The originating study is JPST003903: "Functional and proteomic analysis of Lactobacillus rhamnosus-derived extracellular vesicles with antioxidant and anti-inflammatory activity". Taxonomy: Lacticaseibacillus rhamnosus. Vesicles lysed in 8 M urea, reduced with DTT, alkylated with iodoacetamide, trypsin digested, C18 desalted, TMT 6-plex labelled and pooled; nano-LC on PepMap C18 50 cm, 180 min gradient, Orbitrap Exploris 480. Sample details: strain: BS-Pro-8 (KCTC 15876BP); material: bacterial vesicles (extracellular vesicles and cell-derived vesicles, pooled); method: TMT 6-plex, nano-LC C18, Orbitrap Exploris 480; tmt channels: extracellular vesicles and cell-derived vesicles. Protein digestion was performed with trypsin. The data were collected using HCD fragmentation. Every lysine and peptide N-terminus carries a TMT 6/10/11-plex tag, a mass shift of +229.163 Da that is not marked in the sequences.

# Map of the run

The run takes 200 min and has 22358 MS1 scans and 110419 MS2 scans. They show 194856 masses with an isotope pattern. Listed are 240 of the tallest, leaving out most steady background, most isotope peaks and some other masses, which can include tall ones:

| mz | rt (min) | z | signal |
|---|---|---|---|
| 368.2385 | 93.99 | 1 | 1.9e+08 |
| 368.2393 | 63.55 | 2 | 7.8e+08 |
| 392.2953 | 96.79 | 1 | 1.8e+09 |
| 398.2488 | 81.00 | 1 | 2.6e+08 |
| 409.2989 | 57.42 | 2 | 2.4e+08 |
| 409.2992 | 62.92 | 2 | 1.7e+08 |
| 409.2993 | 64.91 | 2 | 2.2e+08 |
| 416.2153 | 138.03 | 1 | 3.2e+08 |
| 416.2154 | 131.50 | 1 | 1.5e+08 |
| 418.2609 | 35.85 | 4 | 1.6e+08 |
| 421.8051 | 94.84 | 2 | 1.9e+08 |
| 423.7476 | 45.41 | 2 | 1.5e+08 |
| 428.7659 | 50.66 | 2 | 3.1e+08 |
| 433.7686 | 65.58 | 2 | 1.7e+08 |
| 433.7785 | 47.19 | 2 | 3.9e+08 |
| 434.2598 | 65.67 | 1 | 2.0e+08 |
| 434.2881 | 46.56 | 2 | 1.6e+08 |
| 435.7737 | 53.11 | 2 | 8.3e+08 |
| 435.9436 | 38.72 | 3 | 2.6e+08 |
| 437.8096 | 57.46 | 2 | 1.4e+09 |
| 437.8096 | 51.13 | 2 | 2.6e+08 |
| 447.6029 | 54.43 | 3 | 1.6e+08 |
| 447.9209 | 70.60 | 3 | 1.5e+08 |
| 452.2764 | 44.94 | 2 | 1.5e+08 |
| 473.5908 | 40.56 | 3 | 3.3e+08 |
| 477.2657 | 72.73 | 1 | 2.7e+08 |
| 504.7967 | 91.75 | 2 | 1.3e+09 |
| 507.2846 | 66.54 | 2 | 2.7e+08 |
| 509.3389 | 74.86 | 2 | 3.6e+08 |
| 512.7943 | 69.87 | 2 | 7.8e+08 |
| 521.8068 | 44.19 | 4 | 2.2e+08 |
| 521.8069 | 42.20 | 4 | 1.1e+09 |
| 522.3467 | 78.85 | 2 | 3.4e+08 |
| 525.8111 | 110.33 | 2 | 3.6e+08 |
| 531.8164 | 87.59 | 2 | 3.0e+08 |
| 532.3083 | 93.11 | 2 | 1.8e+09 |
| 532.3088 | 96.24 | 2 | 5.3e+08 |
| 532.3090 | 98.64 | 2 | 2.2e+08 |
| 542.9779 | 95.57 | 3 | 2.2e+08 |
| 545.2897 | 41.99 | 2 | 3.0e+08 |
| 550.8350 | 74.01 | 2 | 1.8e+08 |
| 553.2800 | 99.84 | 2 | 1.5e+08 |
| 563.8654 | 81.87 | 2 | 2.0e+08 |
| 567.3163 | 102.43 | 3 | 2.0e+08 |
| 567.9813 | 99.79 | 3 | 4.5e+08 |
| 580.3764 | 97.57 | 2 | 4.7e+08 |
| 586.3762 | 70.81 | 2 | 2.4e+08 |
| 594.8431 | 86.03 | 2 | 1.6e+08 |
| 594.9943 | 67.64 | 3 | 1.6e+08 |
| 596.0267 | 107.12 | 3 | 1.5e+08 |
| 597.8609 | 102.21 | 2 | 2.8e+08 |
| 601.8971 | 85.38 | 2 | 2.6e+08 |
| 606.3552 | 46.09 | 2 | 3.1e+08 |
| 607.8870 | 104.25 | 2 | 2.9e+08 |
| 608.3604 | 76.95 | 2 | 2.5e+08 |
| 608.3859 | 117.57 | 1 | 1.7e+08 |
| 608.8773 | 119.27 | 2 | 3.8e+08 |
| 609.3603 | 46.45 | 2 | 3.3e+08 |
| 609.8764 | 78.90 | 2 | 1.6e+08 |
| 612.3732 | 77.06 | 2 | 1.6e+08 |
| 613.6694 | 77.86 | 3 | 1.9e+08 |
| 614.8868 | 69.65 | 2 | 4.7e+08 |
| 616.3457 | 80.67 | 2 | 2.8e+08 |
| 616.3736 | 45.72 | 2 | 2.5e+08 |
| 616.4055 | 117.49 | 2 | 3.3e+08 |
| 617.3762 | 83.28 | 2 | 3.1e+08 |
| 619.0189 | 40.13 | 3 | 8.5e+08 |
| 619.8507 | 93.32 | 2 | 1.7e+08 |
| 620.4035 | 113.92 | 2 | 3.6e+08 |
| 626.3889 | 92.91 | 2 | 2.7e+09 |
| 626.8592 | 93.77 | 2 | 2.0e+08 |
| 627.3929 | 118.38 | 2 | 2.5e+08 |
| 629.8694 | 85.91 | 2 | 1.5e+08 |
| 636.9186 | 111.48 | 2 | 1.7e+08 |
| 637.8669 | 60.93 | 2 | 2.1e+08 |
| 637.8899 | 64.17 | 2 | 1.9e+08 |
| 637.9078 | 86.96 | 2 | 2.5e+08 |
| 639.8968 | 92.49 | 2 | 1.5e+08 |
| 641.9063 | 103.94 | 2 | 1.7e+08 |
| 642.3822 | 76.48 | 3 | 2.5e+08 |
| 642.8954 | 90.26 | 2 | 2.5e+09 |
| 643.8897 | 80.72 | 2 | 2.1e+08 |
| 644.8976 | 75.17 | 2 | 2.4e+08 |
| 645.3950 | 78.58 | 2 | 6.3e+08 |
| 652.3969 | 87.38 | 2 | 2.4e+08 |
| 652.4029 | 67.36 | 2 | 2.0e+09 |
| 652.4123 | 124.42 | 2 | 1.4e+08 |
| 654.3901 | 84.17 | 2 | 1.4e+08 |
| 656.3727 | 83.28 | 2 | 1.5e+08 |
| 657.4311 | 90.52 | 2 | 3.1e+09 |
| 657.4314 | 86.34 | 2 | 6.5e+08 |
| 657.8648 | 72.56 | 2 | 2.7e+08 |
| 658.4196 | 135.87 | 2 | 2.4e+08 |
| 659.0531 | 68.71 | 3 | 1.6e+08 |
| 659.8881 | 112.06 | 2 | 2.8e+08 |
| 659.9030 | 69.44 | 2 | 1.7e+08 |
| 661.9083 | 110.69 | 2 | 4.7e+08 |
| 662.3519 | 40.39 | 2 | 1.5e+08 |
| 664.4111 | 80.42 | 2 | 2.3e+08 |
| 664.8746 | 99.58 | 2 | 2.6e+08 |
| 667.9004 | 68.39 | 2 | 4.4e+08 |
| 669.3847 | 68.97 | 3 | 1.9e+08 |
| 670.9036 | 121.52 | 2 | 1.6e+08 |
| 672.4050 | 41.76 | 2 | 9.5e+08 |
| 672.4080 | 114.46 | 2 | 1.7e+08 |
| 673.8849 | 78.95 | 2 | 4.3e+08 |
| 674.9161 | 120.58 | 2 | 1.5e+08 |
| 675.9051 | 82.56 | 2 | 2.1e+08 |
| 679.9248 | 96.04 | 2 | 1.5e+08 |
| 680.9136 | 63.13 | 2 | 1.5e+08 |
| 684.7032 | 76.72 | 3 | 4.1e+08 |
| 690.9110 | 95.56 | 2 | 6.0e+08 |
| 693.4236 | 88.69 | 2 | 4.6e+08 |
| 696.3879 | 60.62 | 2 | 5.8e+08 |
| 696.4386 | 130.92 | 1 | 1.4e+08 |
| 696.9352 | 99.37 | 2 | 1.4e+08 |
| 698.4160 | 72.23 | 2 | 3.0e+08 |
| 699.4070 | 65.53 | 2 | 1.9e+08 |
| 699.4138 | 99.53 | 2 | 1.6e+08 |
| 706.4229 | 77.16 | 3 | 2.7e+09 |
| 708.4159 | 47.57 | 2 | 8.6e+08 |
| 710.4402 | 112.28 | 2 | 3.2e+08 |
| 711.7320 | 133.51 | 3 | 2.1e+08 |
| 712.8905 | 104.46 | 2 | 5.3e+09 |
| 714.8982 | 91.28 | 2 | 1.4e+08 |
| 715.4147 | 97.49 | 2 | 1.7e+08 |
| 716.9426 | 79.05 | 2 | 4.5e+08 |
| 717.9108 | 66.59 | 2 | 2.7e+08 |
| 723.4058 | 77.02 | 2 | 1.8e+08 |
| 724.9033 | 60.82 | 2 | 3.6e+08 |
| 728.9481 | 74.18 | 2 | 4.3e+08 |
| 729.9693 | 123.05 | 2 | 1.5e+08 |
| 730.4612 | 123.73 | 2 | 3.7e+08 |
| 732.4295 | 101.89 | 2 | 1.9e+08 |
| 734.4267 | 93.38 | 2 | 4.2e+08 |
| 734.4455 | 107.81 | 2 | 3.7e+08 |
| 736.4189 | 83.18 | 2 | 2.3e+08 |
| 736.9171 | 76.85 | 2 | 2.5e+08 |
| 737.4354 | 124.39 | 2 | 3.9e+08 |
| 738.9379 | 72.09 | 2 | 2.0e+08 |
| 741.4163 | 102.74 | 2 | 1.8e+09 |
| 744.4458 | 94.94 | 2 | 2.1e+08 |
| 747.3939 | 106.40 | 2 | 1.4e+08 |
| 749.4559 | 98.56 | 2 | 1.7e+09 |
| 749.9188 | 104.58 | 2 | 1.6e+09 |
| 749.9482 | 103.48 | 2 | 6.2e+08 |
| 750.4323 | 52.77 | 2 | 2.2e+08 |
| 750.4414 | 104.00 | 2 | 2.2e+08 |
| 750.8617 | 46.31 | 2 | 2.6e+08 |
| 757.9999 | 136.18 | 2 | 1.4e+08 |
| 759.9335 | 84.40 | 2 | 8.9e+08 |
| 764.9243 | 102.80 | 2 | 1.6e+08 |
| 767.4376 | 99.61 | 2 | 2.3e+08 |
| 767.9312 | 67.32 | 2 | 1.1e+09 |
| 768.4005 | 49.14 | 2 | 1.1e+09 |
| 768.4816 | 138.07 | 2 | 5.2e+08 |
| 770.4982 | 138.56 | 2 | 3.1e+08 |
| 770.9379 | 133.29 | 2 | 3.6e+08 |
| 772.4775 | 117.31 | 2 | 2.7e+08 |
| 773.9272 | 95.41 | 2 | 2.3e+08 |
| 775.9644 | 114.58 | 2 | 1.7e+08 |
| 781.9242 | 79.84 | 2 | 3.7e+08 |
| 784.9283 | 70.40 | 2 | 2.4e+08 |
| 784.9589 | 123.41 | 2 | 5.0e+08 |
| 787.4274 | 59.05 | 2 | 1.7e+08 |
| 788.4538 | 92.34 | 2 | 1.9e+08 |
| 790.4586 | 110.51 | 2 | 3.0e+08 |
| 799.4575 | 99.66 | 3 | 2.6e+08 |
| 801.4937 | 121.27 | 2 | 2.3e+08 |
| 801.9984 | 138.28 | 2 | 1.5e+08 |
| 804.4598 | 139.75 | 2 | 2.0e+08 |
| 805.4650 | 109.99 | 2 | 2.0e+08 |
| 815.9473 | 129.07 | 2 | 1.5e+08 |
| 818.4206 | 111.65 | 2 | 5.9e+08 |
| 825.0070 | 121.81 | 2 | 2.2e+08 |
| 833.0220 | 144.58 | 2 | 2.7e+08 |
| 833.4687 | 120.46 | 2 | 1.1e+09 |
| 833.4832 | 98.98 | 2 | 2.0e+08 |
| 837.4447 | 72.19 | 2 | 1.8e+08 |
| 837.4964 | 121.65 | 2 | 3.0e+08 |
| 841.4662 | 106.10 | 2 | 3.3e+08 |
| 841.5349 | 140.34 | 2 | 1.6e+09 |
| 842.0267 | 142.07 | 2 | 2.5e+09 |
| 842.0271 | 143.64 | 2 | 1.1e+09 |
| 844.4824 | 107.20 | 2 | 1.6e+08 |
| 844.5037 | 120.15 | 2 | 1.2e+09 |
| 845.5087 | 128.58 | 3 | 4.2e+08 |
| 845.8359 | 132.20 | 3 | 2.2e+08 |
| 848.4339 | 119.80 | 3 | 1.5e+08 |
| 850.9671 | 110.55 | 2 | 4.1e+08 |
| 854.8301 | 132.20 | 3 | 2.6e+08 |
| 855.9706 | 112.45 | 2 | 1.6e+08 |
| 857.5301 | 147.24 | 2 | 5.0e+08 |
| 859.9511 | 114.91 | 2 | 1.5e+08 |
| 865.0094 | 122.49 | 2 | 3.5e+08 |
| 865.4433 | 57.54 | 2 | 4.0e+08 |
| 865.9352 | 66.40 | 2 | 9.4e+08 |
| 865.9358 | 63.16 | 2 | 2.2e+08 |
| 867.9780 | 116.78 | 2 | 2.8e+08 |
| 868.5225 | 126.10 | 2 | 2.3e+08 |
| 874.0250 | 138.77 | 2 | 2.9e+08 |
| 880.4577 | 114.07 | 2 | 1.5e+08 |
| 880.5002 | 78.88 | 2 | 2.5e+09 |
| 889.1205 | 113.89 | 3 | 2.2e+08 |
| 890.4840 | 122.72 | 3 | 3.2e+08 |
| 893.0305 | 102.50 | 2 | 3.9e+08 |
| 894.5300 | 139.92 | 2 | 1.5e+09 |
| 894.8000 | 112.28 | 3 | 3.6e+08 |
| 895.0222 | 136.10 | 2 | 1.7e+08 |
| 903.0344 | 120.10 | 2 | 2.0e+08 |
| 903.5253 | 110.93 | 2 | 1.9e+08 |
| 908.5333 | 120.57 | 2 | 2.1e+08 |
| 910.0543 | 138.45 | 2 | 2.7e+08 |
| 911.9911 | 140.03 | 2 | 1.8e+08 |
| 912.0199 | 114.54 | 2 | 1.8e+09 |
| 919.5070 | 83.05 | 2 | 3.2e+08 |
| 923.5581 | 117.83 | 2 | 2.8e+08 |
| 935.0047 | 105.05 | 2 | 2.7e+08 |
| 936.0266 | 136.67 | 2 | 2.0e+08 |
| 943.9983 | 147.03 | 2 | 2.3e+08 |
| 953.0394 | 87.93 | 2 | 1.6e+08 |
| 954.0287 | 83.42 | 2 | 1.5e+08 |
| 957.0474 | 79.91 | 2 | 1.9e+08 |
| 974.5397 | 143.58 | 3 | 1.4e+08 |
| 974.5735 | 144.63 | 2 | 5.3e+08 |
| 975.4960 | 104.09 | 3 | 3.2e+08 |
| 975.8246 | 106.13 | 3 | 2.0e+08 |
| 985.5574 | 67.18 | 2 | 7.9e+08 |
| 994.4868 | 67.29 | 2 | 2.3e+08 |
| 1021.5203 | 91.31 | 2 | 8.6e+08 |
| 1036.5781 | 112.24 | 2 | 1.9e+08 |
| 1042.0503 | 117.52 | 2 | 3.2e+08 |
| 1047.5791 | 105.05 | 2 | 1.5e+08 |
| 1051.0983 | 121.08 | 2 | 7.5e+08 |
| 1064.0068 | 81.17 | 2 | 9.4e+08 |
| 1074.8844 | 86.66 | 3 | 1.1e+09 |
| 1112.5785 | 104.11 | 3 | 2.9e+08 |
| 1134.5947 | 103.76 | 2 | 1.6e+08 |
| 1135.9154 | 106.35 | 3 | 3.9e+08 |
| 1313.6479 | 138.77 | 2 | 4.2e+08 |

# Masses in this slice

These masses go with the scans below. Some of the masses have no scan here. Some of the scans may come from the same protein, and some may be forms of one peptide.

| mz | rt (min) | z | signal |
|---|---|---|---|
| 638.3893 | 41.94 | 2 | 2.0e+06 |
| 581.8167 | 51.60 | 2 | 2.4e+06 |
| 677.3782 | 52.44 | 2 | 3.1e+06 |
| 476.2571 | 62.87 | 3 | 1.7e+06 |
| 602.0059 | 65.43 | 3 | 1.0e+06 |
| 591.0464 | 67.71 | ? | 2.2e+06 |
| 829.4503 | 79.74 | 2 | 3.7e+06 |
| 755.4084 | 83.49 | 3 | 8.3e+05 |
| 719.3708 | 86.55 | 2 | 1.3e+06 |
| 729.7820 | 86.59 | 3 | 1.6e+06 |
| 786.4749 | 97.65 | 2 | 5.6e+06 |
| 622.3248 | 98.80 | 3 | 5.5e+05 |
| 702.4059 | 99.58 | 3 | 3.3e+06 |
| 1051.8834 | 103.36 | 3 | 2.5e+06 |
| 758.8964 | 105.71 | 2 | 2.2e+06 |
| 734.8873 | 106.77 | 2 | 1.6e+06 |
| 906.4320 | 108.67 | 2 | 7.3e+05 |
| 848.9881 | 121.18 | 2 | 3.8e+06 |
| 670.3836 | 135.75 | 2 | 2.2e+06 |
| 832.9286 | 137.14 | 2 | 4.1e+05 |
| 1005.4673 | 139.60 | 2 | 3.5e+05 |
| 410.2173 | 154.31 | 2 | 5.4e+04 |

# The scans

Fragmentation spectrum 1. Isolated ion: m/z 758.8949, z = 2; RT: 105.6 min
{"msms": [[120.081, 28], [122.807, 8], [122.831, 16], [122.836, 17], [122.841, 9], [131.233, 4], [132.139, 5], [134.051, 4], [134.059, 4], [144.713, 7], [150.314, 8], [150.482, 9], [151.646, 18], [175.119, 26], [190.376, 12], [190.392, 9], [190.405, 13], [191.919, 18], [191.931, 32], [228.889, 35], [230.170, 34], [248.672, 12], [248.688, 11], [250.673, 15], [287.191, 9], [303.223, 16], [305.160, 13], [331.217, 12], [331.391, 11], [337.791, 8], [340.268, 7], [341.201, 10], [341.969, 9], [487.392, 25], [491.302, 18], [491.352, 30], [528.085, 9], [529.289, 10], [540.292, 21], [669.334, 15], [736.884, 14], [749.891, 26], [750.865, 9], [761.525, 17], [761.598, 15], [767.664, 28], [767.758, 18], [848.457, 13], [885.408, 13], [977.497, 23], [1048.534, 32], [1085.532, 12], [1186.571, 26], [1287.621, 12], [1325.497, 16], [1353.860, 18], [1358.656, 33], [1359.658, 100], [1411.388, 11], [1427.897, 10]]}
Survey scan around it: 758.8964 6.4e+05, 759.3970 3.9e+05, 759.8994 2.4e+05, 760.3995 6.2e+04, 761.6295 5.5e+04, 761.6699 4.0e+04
ID: TTSLSEEAFFR
Conf.: 0.99
Alternative assignments: nothing close
Source protein: Exopolyphosphatase (BWR10_12705, A0A180BDZ5)
Peak identities:
175.12	y1
540.29	y4
669.33	y5
885.41	y7
1085.53	y9
1186.57	y10
331.22	b1
848.46	b6
977.50	b7
1048.53	b8
305.16	y2-NH3
303.22	a1
491.30	a3
749.89	prec-H2O++
120.08	F immonium
230.17	whole tag

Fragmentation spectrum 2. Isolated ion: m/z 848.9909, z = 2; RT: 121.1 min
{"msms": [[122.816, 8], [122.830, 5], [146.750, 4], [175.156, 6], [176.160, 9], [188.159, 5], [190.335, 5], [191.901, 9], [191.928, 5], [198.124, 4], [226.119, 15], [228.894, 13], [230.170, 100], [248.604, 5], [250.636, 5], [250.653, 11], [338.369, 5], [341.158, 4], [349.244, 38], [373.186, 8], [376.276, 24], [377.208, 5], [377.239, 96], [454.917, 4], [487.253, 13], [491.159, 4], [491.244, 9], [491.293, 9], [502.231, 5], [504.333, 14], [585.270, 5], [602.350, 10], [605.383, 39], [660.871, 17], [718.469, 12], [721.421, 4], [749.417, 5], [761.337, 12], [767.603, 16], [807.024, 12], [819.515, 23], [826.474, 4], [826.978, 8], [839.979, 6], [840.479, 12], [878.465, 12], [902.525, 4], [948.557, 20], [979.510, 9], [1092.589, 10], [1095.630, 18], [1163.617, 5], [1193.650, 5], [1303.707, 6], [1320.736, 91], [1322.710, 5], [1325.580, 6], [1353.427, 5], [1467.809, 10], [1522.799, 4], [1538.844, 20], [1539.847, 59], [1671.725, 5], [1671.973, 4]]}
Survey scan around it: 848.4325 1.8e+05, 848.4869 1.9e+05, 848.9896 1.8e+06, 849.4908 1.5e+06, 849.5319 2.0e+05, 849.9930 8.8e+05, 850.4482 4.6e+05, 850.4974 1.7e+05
ID: FPQFETITQK
Conf.: 0.99
Alternative assignments: nothing close
Source protein: Exopolyphosphatase (BWR10_12705, A0A180BDZ5)
Peak identities:
376.28	y1
504.33	y2
605.38	y3
718.47	y4
819.52	y5
948.56	y6
1095.63	y7
1320.74	y9
660.87	y9++
377.24	b1
602.35	b3
749.42	b4
878.47	b5
979.51	b6
1092.59	b7
1193.65	b8
349.24	a1
721.42	a4
839.98	prec-H2O++
840.48	prec-NH3++
198.12	internal PQ-CO
226.12	internal PQ
373.19	internal PQF
502.23	internal PQFE
230.17	whole tag

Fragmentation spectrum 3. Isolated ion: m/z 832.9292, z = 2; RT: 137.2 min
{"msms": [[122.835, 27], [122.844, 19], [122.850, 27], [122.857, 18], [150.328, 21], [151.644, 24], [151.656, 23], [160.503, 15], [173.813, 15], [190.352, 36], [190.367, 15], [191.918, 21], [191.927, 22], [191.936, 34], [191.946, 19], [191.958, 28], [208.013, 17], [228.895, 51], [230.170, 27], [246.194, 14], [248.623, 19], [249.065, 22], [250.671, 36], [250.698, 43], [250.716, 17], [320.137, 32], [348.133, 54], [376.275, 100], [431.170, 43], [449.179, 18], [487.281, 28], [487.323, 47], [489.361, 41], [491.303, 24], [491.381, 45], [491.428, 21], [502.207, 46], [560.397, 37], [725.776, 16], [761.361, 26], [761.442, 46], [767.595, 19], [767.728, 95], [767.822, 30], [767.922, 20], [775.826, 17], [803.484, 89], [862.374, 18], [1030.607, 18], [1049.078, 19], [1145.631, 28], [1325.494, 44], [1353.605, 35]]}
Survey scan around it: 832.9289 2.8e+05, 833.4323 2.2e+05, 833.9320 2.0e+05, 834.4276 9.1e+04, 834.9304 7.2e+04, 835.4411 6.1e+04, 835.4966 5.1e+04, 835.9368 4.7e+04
ID: no peptide assigned

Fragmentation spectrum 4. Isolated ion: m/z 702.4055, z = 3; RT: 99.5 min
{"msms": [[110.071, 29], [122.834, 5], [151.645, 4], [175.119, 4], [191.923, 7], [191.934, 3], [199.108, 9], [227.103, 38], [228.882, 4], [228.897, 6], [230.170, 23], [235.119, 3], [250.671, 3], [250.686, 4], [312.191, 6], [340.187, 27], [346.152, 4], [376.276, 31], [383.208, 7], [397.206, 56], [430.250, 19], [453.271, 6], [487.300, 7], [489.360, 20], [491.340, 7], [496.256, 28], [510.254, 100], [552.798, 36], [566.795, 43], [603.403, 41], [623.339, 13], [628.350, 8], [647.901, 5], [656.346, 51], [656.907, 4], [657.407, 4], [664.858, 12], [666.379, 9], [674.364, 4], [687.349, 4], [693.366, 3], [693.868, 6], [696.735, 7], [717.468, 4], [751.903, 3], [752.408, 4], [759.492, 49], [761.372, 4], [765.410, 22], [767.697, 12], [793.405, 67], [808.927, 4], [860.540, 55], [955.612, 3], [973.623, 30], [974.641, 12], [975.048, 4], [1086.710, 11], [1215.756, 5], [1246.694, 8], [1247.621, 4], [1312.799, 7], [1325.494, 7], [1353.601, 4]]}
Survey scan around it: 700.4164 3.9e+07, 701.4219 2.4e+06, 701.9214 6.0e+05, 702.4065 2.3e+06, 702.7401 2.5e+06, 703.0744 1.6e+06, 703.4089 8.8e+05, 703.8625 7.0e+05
ID: AEPEHPEILTGVNLK
Conf.: 0.99
Alternative assignments: nothing close
Source protein: ABC transporter ATP-binding protein (sufC, A0A0D6U823)
Peak identities:
376.28	y1
489.36	y2
603.40	y3
759.49	y5
860.54	y6
973.62	y7
1086.71	y8
1215.76	y9
1312.80	y10
656.91	y10++
430.25	b2
656.35	b4
793.41	b5
397.21	b5++
510.25	b7++
566.80	b8++
623.34	b9++
751.90	b12++
808.93	b13++
955.61	y7-H2O
647.90	y10-H2O++
664.86	b10-H2O++
693.37	b11-H2O++
628.35	a4
765.41	a5
696.74	prec-NH3+++
199.11	internal EP-CO
227.10	internal EP
235.12	internal HP
340.19	internal PEI
453.27	internal PEIL
110.07	H immonium
230.17	whole tag
657.41	y10++ isotope
752.41	b12++ isotope

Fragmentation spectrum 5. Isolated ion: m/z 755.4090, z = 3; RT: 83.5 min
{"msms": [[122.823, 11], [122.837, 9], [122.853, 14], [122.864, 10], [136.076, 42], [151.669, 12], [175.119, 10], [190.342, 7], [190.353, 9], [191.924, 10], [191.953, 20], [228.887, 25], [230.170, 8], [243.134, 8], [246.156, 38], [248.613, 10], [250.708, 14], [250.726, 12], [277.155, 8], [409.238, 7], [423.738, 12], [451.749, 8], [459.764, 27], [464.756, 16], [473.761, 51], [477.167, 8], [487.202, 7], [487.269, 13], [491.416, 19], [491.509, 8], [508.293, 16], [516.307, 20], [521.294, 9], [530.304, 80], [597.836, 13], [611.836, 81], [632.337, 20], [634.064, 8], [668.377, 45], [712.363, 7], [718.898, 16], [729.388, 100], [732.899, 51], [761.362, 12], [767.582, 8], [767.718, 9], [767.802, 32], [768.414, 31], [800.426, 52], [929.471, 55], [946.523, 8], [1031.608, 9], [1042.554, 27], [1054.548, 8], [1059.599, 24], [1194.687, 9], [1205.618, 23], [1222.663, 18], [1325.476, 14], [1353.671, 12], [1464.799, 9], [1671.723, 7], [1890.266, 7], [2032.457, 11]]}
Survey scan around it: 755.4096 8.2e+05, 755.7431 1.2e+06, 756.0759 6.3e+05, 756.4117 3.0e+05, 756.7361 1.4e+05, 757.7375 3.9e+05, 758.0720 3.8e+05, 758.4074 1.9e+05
ID: RETTQTLYLEAPSAVEAR
Conf.: 0.99
Alternative assignments: nothing close
Source protein: DNA-directed RNA polymerase subunit epsilon (rpoY, A0A0E3CNY1)
Peak identities:
175.12	y1
246.16	y2
632.34	y6
729.39	y7
800.43	y8
929.47	y9
1042.55	y10
1205.62	y11
946.52	b6
473.76	b6++
1059.60	b7
530.30	b7++
1222.66	b8
611.84	b8++
668.38	b9++
1464.80	b10
732.90	b10++
768.41	b11++
712.36	y7-NH3
464.76	b6-H2O++
521.29	b7-H2O++
1031.61	a7
243.13	internal LE
277.16	internal LY
136.08	Y immonium
230.17	whole tag

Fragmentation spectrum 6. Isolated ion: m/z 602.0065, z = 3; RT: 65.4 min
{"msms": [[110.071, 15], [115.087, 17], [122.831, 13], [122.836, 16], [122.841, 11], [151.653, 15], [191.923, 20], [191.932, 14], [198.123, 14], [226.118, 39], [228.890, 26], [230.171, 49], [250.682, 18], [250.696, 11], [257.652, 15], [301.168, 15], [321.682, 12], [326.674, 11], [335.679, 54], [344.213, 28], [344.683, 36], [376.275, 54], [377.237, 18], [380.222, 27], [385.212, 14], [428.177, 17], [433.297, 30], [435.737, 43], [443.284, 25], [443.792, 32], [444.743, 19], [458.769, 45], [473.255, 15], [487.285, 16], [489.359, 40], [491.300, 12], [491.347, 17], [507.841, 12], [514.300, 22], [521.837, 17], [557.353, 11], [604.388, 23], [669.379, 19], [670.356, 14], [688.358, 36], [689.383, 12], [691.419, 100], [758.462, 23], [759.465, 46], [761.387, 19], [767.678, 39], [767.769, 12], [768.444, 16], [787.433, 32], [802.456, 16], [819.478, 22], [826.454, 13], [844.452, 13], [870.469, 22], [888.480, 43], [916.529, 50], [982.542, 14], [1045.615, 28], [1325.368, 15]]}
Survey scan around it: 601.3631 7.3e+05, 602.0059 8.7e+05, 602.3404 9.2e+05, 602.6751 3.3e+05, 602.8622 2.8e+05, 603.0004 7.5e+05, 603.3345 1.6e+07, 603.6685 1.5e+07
ID: FHSSVTPQSDLK
Conf.: 0.99
Alternative assignments: nothing close
Source protein: Exopolyphosphatase (BWR10_12705, A0A180BDZ5)
Peak identities:
376.28	y1
489.36	y2
604.39	y3
691.42	y4
819.48	y5
916.53	y6
458.77	y6++
377.24	b1
514.30	b2
257.65	b2++
301.17	b3++
688.36	b4
344.68	b4++
787.43	b5
888.48	b6
444.74	b6++
802.46	y5-NH3
670.36	b4-H2O
335.68	b4-H2O++
385.21	b5-H2O++
870.47	b6-H2O
435.74	b6-H2O++
198.12	internal PQ-CO
226.12	internal PQ
428.18	internal PQSD
110.07	H immonium
230.17	whole tag

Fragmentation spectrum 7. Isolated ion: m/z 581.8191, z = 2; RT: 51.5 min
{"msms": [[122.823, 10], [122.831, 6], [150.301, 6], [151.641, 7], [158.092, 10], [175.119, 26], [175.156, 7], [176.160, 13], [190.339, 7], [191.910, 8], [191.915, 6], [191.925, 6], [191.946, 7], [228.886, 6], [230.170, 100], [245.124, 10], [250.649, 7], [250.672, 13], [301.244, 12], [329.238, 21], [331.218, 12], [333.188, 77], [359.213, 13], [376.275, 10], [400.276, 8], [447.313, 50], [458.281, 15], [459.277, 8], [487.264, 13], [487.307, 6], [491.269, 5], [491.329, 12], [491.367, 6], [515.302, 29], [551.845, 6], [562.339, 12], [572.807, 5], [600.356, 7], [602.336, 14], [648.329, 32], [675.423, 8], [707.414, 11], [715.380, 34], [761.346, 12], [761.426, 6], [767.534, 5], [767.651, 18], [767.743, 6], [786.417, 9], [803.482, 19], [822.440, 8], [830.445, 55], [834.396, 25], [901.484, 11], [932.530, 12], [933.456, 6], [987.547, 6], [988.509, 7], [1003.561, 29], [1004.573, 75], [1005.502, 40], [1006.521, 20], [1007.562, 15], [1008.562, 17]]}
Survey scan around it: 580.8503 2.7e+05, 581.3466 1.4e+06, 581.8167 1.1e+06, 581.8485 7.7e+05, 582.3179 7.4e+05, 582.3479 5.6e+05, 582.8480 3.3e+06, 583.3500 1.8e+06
ID: VADSLDASR
Conf.: 0.99
Alternative assignments: nothing close
Source protein: Exopolyphosphatase (BWR10_12705, A0A180BDZ5)
Peak identities:
175.12	y1
333.19	y3
648.33	y6
834.40	y8
329.24	b1
400.28	b2
515.30	b3
602.34	b4
830.45	b6
901.48	b7
988.51	b8
158.09	y1-NH3
245.12	y2-NH3
301.24	a1
487.31	a3
572.81	prec-H2O++
230.17	whole tag

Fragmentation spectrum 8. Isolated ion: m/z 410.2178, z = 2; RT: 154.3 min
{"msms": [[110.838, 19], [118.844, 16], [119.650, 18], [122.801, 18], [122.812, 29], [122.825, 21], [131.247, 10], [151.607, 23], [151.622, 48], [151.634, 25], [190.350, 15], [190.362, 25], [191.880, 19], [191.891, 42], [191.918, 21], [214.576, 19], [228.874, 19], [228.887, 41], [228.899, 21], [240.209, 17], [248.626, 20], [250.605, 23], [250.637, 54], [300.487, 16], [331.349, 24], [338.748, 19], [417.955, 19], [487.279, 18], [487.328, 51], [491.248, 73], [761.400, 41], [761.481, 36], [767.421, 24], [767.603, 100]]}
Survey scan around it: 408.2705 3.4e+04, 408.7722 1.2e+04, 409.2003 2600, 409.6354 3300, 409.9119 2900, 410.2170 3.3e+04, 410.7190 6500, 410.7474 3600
ID: unknown

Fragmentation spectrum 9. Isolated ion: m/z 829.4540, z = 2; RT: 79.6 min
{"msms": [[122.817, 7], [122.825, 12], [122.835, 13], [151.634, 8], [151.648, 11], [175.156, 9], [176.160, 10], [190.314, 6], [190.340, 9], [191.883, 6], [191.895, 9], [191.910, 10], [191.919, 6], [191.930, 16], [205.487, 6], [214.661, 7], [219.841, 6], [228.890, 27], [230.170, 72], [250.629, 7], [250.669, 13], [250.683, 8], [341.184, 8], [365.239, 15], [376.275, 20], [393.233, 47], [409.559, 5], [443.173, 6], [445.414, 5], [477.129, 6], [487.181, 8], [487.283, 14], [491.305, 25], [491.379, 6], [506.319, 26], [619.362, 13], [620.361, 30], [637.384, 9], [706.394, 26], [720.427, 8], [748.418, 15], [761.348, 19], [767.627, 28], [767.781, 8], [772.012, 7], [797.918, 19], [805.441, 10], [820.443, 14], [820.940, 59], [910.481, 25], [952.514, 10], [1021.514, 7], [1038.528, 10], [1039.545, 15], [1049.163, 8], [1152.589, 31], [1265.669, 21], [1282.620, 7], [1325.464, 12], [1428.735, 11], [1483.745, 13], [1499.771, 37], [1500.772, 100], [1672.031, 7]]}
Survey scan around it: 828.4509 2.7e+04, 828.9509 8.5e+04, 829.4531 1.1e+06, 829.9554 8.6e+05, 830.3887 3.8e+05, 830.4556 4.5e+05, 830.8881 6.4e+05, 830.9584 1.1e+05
ID: YLNQGFSGGEK
Conf.: 0.99
Alternative assignments: nothing close
Source protein: ABC transporter ATP-binding protein (sufC, A0A0D6U823)
Peak identities:
376.28	y1
619.36	y4
706.39	y5
910.48	y7
1152.59	y9
1265.67	y10
393.23	b1
506.32	b2
620.36	b3
748.42	b4
805.44	b5
952.51	b6
1039.55	b7
1282.62	b10
365.24	a1
720.43	a4
820.44	prec-H2O++
820.94	prec-NH3++
230.17	whole tag

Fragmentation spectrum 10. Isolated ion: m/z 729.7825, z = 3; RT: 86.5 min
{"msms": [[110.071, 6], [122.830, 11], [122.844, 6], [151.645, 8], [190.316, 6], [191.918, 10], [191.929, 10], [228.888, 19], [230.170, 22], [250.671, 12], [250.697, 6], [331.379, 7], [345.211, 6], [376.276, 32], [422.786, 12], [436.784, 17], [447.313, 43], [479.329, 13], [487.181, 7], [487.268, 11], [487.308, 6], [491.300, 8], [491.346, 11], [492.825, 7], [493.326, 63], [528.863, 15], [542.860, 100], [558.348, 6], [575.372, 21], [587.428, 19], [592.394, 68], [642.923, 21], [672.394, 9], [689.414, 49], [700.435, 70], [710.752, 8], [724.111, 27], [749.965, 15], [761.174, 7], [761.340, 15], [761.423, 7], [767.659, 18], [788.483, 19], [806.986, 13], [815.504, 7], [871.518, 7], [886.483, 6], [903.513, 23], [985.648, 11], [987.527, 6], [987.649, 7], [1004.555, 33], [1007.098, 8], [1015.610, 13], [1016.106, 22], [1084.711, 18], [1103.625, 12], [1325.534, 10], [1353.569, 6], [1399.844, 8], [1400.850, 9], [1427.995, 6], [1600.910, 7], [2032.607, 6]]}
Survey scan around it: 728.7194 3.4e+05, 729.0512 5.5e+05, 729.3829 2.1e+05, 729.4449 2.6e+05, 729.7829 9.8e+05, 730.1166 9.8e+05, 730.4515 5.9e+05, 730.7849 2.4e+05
ID: KPSTLVVTDVNQAK
Conf.: 0.99
Alternative assignments: nothing close
Source protein: L-sorbose 1-phosphate reductase (CYJ91_11605, A0A249DBY4)
Peak identities:
376.28	y1
447.31	y2
575.37	y3
689.41	y4
345.21	y4++
788.48	y5
903.51	y6
1004.56	y7
1103.63	y8
1600.91	y13
587.43	b1
436.78	b4++
985.65	b5
493.33	b5++
1084.71	b6
542.86	b6++
592.39	b7++
642.92	b8++
1399.84	b9
700.44	b9++
749.97	b10++
806.99	b11++
558.35	y3-NH3
672.39	y4-NH3
886.48	y6-NH3
987.53	y7-NH3
724.11	prec-NH3+++
230.17	whole tag
1400.85	b9 isotope

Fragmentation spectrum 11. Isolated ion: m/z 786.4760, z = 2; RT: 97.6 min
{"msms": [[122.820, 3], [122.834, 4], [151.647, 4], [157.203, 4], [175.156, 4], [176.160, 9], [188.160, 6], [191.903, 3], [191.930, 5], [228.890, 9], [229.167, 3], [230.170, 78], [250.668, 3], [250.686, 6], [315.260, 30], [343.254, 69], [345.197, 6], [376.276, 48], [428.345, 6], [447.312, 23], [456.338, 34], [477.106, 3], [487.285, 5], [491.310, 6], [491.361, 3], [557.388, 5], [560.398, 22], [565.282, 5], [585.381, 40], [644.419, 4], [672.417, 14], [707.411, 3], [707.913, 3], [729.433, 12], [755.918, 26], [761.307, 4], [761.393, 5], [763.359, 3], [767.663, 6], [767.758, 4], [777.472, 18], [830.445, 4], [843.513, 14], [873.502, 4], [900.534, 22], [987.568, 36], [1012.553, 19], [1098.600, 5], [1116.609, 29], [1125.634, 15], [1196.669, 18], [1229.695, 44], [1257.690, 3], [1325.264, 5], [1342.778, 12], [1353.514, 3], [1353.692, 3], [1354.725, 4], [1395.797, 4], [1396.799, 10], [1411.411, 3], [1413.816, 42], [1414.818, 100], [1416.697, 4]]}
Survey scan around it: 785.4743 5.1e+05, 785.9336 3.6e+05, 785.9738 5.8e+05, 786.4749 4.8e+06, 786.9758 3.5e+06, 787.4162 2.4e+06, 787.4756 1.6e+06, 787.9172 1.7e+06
ID: IIESGGPELAK
Conf.: 0.99
Alternative assignments: nothing close
Source protein: ABC transporter ATP-binding protein (sufC, A0A0D6U823)
Peak identities:
376.28	y1
447.31	y2
560.40	y3
843.51	y6
900.53	y7
987.57	y8
1116.61	y9
1229.70	y10
343.25	b1
456.34	b2
585.38	b3
672.42	b4
729.43	b5
1012.55	b8
1125.63	b9
1196.67	b10
1098.60	y9-H2O
315.26	a1
428.35	a2
557.39	a3
644.42	a4
777.47	prec-H2O++
230.17	whole tag

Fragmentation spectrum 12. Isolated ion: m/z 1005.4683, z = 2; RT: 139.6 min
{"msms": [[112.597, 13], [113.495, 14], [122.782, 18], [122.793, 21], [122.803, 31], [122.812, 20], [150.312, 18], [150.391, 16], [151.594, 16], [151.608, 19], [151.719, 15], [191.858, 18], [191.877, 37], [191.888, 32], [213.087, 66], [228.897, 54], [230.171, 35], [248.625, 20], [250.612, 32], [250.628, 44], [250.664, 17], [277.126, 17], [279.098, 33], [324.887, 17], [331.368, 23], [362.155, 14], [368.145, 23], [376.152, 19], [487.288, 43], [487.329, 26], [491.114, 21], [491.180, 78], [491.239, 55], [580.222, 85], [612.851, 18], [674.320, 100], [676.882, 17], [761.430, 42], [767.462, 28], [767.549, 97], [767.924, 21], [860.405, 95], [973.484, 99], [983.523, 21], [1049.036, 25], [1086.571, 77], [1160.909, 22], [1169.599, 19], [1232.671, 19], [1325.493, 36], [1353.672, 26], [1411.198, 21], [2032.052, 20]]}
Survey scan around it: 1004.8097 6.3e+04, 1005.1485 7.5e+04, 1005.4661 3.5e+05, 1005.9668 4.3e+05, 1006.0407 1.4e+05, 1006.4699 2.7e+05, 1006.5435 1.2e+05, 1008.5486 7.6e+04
ID: EAEDWILTNEPDYDA
Conf.: 0.80
Alternative assignments: another sequence or form (0.20)
Source protein: L-sorbose 1-phosphate reductase (CYJ91_11605, A0A249DBY4), if the peptide is right
Peak identities:
368.15	y3
580.22	y5
674.32	b4
860.41	b5
973.48	b6
1086.57	b7
1169.60	b8-H2O
376.15	internal PDY
491.18	internal PDYD
230.17	whole tag

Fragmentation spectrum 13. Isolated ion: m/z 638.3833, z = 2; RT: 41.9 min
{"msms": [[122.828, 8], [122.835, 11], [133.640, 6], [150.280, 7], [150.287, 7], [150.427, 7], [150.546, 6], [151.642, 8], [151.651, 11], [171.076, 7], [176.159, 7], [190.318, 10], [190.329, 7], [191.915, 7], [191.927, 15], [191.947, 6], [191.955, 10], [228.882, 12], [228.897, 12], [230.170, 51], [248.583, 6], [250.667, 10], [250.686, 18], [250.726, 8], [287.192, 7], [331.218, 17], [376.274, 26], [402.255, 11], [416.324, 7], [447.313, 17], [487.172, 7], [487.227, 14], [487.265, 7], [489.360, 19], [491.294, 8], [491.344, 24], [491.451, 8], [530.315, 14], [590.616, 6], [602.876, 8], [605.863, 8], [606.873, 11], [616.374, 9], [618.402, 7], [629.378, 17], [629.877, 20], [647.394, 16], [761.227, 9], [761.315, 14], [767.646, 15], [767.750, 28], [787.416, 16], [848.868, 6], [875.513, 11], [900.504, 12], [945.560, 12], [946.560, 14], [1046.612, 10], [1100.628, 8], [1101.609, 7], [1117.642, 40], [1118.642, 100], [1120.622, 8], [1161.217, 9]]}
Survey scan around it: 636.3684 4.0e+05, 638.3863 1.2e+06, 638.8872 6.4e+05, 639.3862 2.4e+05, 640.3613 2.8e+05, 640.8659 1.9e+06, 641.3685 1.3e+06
ID: TAQQELK
Conf.: 0.85
Alternative assignments: another sequence or form (0.15)
Source protein: DUF1211 domain-containing protein (E6L36_01905, A0A508YK81)
Peak identities:
376.27	y1
489.36	y2
618.40	y3
945.56	y6
331.22	b1
402.26	b2
530.32	b3
787.42	b5
900.50	b6
629.38	prec-H2O++
629.88	prec-NH3++
230.17	whole tag
946.56	y6 isotope

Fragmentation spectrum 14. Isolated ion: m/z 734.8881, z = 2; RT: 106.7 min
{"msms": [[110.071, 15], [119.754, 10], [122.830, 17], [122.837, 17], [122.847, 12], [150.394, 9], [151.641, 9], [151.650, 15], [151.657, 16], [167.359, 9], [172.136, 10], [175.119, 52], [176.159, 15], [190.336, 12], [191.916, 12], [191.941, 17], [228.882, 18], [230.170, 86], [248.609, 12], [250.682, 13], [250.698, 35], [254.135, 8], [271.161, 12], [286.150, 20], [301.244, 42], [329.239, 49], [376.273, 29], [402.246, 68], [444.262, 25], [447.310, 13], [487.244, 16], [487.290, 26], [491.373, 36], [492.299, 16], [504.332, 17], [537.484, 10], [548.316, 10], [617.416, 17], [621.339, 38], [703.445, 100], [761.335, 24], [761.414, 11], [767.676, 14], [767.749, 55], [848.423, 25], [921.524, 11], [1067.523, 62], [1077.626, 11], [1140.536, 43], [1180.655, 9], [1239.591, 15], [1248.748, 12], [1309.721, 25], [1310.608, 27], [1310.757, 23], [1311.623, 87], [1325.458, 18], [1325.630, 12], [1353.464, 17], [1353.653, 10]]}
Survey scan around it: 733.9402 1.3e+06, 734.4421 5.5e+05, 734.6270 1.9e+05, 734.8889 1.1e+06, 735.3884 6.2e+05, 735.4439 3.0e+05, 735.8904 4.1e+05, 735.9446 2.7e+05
ID: VYEIMSDVQR
Conf.: 0.55
Alternative assignments: another sequence or form (0.45)
Source protein: Exopolyphosphatase (BWR10_12705, A0A180BDZ5), if the peptide is right
Peak identities:
175.12	y1
402.25	y3
848.42	y7
1140.54	y9
329.24	b1
492.30	b2
621.34	b3
1067.52	b7
286.15	y2-NH3
301.24	a1
230.17	whole tag

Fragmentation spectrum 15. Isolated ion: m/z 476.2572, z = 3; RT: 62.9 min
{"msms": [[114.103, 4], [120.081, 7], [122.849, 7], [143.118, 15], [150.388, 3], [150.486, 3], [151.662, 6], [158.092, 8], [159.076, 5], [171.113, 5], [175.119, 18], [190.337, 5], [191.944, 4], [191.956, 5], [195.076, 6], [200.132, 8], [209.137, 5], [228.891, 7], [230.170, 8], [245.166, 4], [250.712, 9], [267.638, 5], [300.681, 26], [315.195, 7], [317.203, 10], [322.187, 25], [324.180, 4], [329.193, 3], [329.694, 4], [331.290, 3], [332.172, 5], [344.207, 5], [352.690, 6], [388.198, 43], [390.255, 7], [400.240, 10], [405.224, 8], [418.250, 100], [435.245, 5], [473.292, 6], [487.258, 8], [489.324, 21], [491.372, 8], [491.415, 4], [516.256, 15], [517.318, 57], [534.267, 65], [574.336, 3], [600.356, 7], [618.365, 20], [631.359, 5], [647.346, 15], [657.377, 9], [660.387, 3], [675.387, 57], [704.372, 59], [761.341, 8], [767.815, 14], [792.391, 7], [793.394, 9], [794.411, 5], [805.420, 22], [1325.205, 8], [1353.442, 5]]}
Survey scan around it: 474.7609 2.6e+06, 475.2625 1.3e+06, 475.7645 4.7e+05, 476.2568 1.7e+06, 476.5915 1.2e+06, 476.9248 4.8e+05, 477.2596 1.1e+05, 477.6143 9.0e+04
ID: SVTNYVEVMR
Conf.: 0.80
Alternative assignments: STVNYVEVMR (0.15)
Two adjacent residues could be the other way round.
Source protein: Exopolyphosphatase (BWR10_12705, A0A180BDZ5), if the peptide is right
Peak identities for the leading candidate:
175.12	y1
405.22	y3
534.27	y4
267.64	y4++
317.20	b1
517.32	b3
631.36	b4
794.41	b5
158.09	y1-NH3
388.20	y3-NH3
516.26	y4-H2O
489.32	a3
230.17	whole tag

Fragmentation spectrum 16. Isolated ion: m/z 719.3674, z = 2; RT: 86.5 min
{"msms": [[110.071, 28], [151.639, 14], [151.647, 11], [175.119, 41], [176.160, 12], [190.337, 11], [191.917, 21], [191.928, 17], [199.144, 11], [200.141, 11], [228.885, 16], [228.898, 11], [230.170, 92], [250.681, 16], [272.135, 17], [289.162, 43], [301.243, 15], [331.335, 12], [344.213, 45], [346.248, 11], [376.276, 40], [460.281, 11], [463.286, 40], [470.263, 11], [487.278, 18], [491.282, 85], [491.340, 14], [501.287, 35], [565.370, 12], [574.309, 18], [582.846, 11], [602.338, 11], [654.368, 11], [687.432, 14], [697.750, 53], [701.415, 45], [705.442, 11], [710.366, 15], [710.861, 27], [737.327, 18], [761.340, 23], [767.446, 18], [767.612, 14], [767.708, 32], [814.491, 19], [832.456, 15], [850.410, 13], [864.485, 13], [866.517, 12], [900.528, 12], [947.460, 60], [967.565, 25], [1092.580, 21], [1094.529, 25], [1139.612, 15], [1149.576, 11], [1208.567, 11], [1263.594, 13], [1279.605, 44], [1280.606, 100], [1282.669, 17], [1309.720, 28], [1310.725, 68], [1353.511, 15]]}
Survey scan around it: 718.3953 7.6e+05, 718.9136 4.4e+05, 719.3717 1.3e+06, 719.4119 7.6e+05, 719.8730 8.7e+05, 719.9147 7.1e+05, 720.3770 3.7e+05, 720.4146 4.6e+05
ID: NFPIMSTENR
Conf.: 0.90
Alternative assignments: nothing close
Source protein: Exopolyphosphatase (BWR10_12705, A0A180BDZ5)
Peak identities:
175.12	y1
289.16	y2
737.33	y6
850.41	y7
947.46	y8
1094.53	y9
344.21	b1
491.28	b2
701.42	b4
832.46	b5
1149.58	b8
272.14	y2-NH3
463.29	a2
710.37	prec-H2O++
710.86	prec-NH3++
230.17	whole tag

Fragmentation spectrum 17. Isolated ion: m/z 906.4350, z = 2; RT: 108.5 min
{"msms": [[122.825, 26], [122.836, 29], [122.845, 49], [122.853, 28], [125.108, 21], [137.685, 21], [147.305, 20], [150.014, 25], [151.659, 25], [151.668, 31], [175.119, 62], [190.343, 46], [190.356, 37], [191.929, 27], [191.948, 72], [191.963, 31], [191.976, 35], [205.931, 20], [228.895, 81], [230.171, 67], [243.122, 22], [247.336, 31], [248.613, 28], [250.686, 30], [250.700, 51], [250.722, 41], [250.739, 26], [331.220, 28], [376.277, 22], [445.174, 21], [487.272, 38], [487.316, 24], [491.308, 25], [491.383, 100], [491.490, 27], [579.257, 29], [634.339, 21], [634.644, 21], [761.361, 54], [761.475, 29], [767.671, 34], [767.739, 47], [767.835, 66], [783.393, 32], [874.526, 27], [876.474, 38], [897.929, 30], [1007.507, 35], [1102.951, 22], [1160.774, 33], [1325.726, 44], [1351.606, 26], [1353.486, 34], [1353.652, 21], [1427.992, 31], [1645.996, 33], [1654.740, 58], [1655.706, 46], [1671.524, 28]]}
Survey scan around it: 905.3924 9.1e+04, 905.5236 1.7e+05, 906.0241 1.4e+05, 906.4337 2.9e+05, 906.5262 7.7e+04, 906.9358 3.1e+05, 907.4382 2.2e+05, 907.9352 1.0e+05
ID: TMATLEMPESMADR
Conf.: 0.80
Alternative assignments: another sequence or form (0.20)
Source protein: ABC transporter ATP-binding protein (sufC, A0A0D6U823), if the peptide is right
Peak identities:
175.12	y1
579.26	y5
331.22	b1
634.34	b4
876.47	b6
1007.51	b7
897.93	prec-NH3++
230.17	whole tag

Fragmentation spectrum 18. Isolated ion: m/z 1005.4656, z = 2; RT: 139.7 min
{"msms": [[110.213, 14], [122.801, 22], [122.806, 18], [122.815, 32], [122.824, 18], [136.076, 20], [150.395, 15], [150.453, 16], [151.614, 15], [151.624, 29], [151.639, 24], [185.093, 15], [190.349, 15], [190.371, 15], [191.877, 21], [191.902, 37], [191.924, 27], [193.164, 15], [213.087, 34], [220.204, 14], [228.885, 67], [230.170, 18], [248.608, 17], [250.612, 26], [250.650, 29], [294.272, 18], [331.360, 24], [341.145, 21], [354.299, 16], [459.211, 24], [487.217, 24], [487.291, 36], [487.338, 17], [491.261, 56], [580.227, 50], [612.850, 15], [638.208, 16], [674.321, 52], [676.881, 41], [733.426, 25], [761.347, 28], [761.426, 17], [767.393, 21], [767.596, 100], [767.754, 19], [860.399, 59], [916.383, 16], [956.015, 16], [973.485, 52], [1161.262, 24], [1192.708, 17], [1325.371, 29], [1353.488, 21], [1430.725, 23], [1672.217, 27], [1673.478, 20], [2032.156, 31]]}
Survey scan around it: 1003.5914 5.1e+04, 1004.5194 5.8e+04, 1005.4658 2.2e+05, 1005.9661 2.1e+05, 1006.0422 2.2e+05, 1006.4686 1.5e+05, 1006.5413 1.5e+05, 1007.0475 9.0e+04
ID: EAEDWILTNEPDYDA
Conf.: 0.75
Alternative assignments: another sequence or form (0.25)
Source protein: L-sorbose 1-phosphate reductase (CYJ91_11605, A0A249DBY4), if the peptide is right
Peak identities:
580.23	y5
674.32	b4
860.40	b5
973.49	b6
136.08	Y immonium
230.17	whole tag

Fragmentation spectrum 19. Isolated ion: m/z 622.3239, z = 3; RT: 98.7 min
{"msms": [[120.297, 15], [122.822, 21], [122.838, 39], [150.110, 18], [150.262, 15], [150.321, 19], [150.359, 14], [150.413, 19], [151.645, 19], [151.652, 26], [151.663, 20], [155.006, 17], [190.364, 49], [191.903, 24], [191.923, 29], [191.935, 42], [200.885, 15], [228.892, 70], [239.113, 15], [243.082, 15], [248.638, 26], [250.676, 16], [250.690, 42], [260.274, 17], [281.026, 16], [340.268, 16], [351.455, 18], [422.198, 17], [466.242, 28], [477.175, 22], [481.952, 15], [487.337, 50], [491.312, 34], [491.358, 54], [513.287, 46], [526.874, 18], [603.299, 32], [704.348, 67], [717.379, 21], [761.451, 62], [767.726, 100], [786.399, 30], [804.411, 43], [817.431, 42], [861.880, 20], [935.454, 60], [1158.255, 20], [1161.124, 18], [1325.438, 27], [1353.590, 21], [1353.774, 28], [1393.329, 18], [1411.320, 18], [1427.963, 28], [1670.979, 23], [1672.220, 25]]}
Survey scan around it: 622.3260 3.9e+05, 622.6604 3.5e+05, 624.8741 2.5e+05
ID: GPEFGSMIITHYQR
Conf.: 0.99
Alternative assignments: nothing close
Source protein: ABC transporter ATP-binding protein (sufC, A0A0D6U823)
Peak identities:
466.24	y3
603.30	y4
704.35	y5
817.43	y6
513.29	b3
717.38	b5
804.41	b6
935.45	b7
786.40	b6-H2O

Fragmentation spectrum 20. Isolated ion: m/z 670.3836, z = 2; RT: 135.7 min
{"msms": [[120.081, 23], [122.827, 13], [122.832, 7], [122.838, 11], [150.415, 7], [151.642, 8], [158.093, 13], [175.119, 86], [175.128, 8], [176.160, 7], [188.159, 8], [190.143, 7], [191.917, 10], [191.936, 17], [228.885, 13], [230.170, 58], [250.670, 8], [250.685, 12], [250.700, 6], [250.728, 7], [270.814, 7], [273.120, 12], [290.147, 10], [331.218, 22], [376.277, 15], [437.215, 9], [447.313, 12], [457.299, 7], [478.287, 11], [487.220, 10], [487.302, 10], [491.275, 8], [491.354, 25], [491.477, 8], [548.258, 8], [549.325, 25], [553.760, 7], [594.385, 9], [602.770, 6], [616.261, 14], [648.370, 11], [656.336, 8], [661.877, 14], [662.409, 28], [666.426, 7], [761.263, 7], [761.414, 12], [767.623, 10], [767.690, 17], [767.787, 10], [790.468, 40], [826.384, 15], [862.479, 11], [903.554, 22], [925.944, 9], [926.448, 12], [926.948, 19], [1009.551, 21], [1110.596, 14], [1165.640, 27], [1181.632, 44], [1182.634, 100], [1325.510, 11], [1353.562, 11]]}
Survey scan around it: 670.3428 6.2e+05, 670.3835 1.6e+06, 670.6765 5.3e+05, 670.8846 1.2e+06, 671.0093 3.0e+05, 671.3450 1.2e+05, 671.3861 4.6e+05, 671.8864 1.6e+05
ID: TFALQLFDR
Conf.: 0.99
Alternative assignments: nothing close
Source protein: Exopolyphosphatase (BWR10_12705, A0A180BDZ5)
Peak identities:
175.12	y1
290.15	y2
437.22	y3
862.48	y7
1009.55	y8
331.22	b1
478.29	b2
549.33	b3
662.41	b4
790.47	b5
903.55	b6
1165.64	b8
158.09	y1-NH3
273.12	y2-NH3
120.08	F immonium
230.17	whole tag

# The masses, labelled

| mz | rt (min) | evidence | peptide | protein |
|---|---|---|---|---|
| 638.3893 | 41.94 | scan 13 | TAQQELK | DUF1211 domain-containing protein (A0A508YK81) |
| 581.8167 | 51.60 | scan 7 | VADSLDASR | Exopolyphosphatase (A0A180BDZ5) |
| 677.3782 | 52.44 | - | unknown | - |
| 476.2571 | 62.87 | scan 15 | SVTNYVEVMR (uncertain) | Exopolyphosphatase (A0A180BDZ5), if the peptide is right |
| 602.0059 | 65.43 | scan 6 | FHSSVTPQSDLK | Exopolyphosphatase (A0A180BDZ5) |
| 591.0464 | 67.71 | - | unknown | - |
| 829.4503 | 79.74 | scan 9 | YLNQGFSGGEK | sufC |
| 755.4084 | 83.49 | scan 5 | RETTQTLYLEAPSAVEAR | rpoY |
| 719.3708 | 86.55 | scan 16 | NFPIMSTENR | Exopolyphosphatase (A0A180BDZ5) |
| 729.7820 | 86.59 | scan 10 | KPSTLVVTDVNQAK | L-sorbose 1-phosphate reductase (A0A249DBY4) |
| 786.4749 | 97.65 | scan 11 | IIESGGPELAK | sufC |
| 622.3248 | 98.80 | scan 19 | GPEFGSMIITHYQR | sufC |
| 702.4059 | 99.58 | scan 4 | AEPEHPEILTGVNLK | sufC |
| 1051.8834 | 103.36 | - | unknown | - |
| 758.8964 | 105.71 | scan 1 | TTSLSEEAFFR | Exopolyphosphatase (A0A180BDZ5) |
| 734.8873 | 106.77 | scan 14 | VYEIMSDVQR (uncertain) | Exopolyphosphatase (A0A180BDZ5), if the peptide is right |
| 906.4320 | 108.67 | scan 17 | TMATLEMPESMADR (uncertain) | sufC, if the peptide is right |
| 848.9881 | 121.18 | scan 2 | FPQFETITQK | Exopolyphosphatase (A0A180BDZ5) |
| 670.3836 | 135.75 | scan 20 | TFALQLFDR | Exopolyphosphatase (A0A180BDZ5) |
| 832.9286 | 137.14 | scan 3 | unknown | - |
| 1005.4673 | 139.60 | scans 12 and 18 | EAEDWILTNEPDYDA (uncertain) | L-sorbose 1-phosphate reductase (A0A249DBY4), if the peptide is right |
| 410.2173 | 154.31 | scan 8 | unknown | - |

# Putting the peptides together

- Scans 1, 2, 6, 7, 16 and 20: 6 peptides of Exopolyphosphatase (BWR10_12705, A0A180BDZ5). These scans cover residues 106-116, 124-133, 341-349, 412-433 and 445-453 of its 509 residues. Scans 14 and 15 may belong here too.
- Scans 4, 9, 11 and 19: 4 peptides of ABC transporter ATP-binding protein (sufC, A0A0D6U823). These scans cover residues 15-29, 145-155, 197-210 and 228-238 of its 255 residues. Scan 17 may belong here too.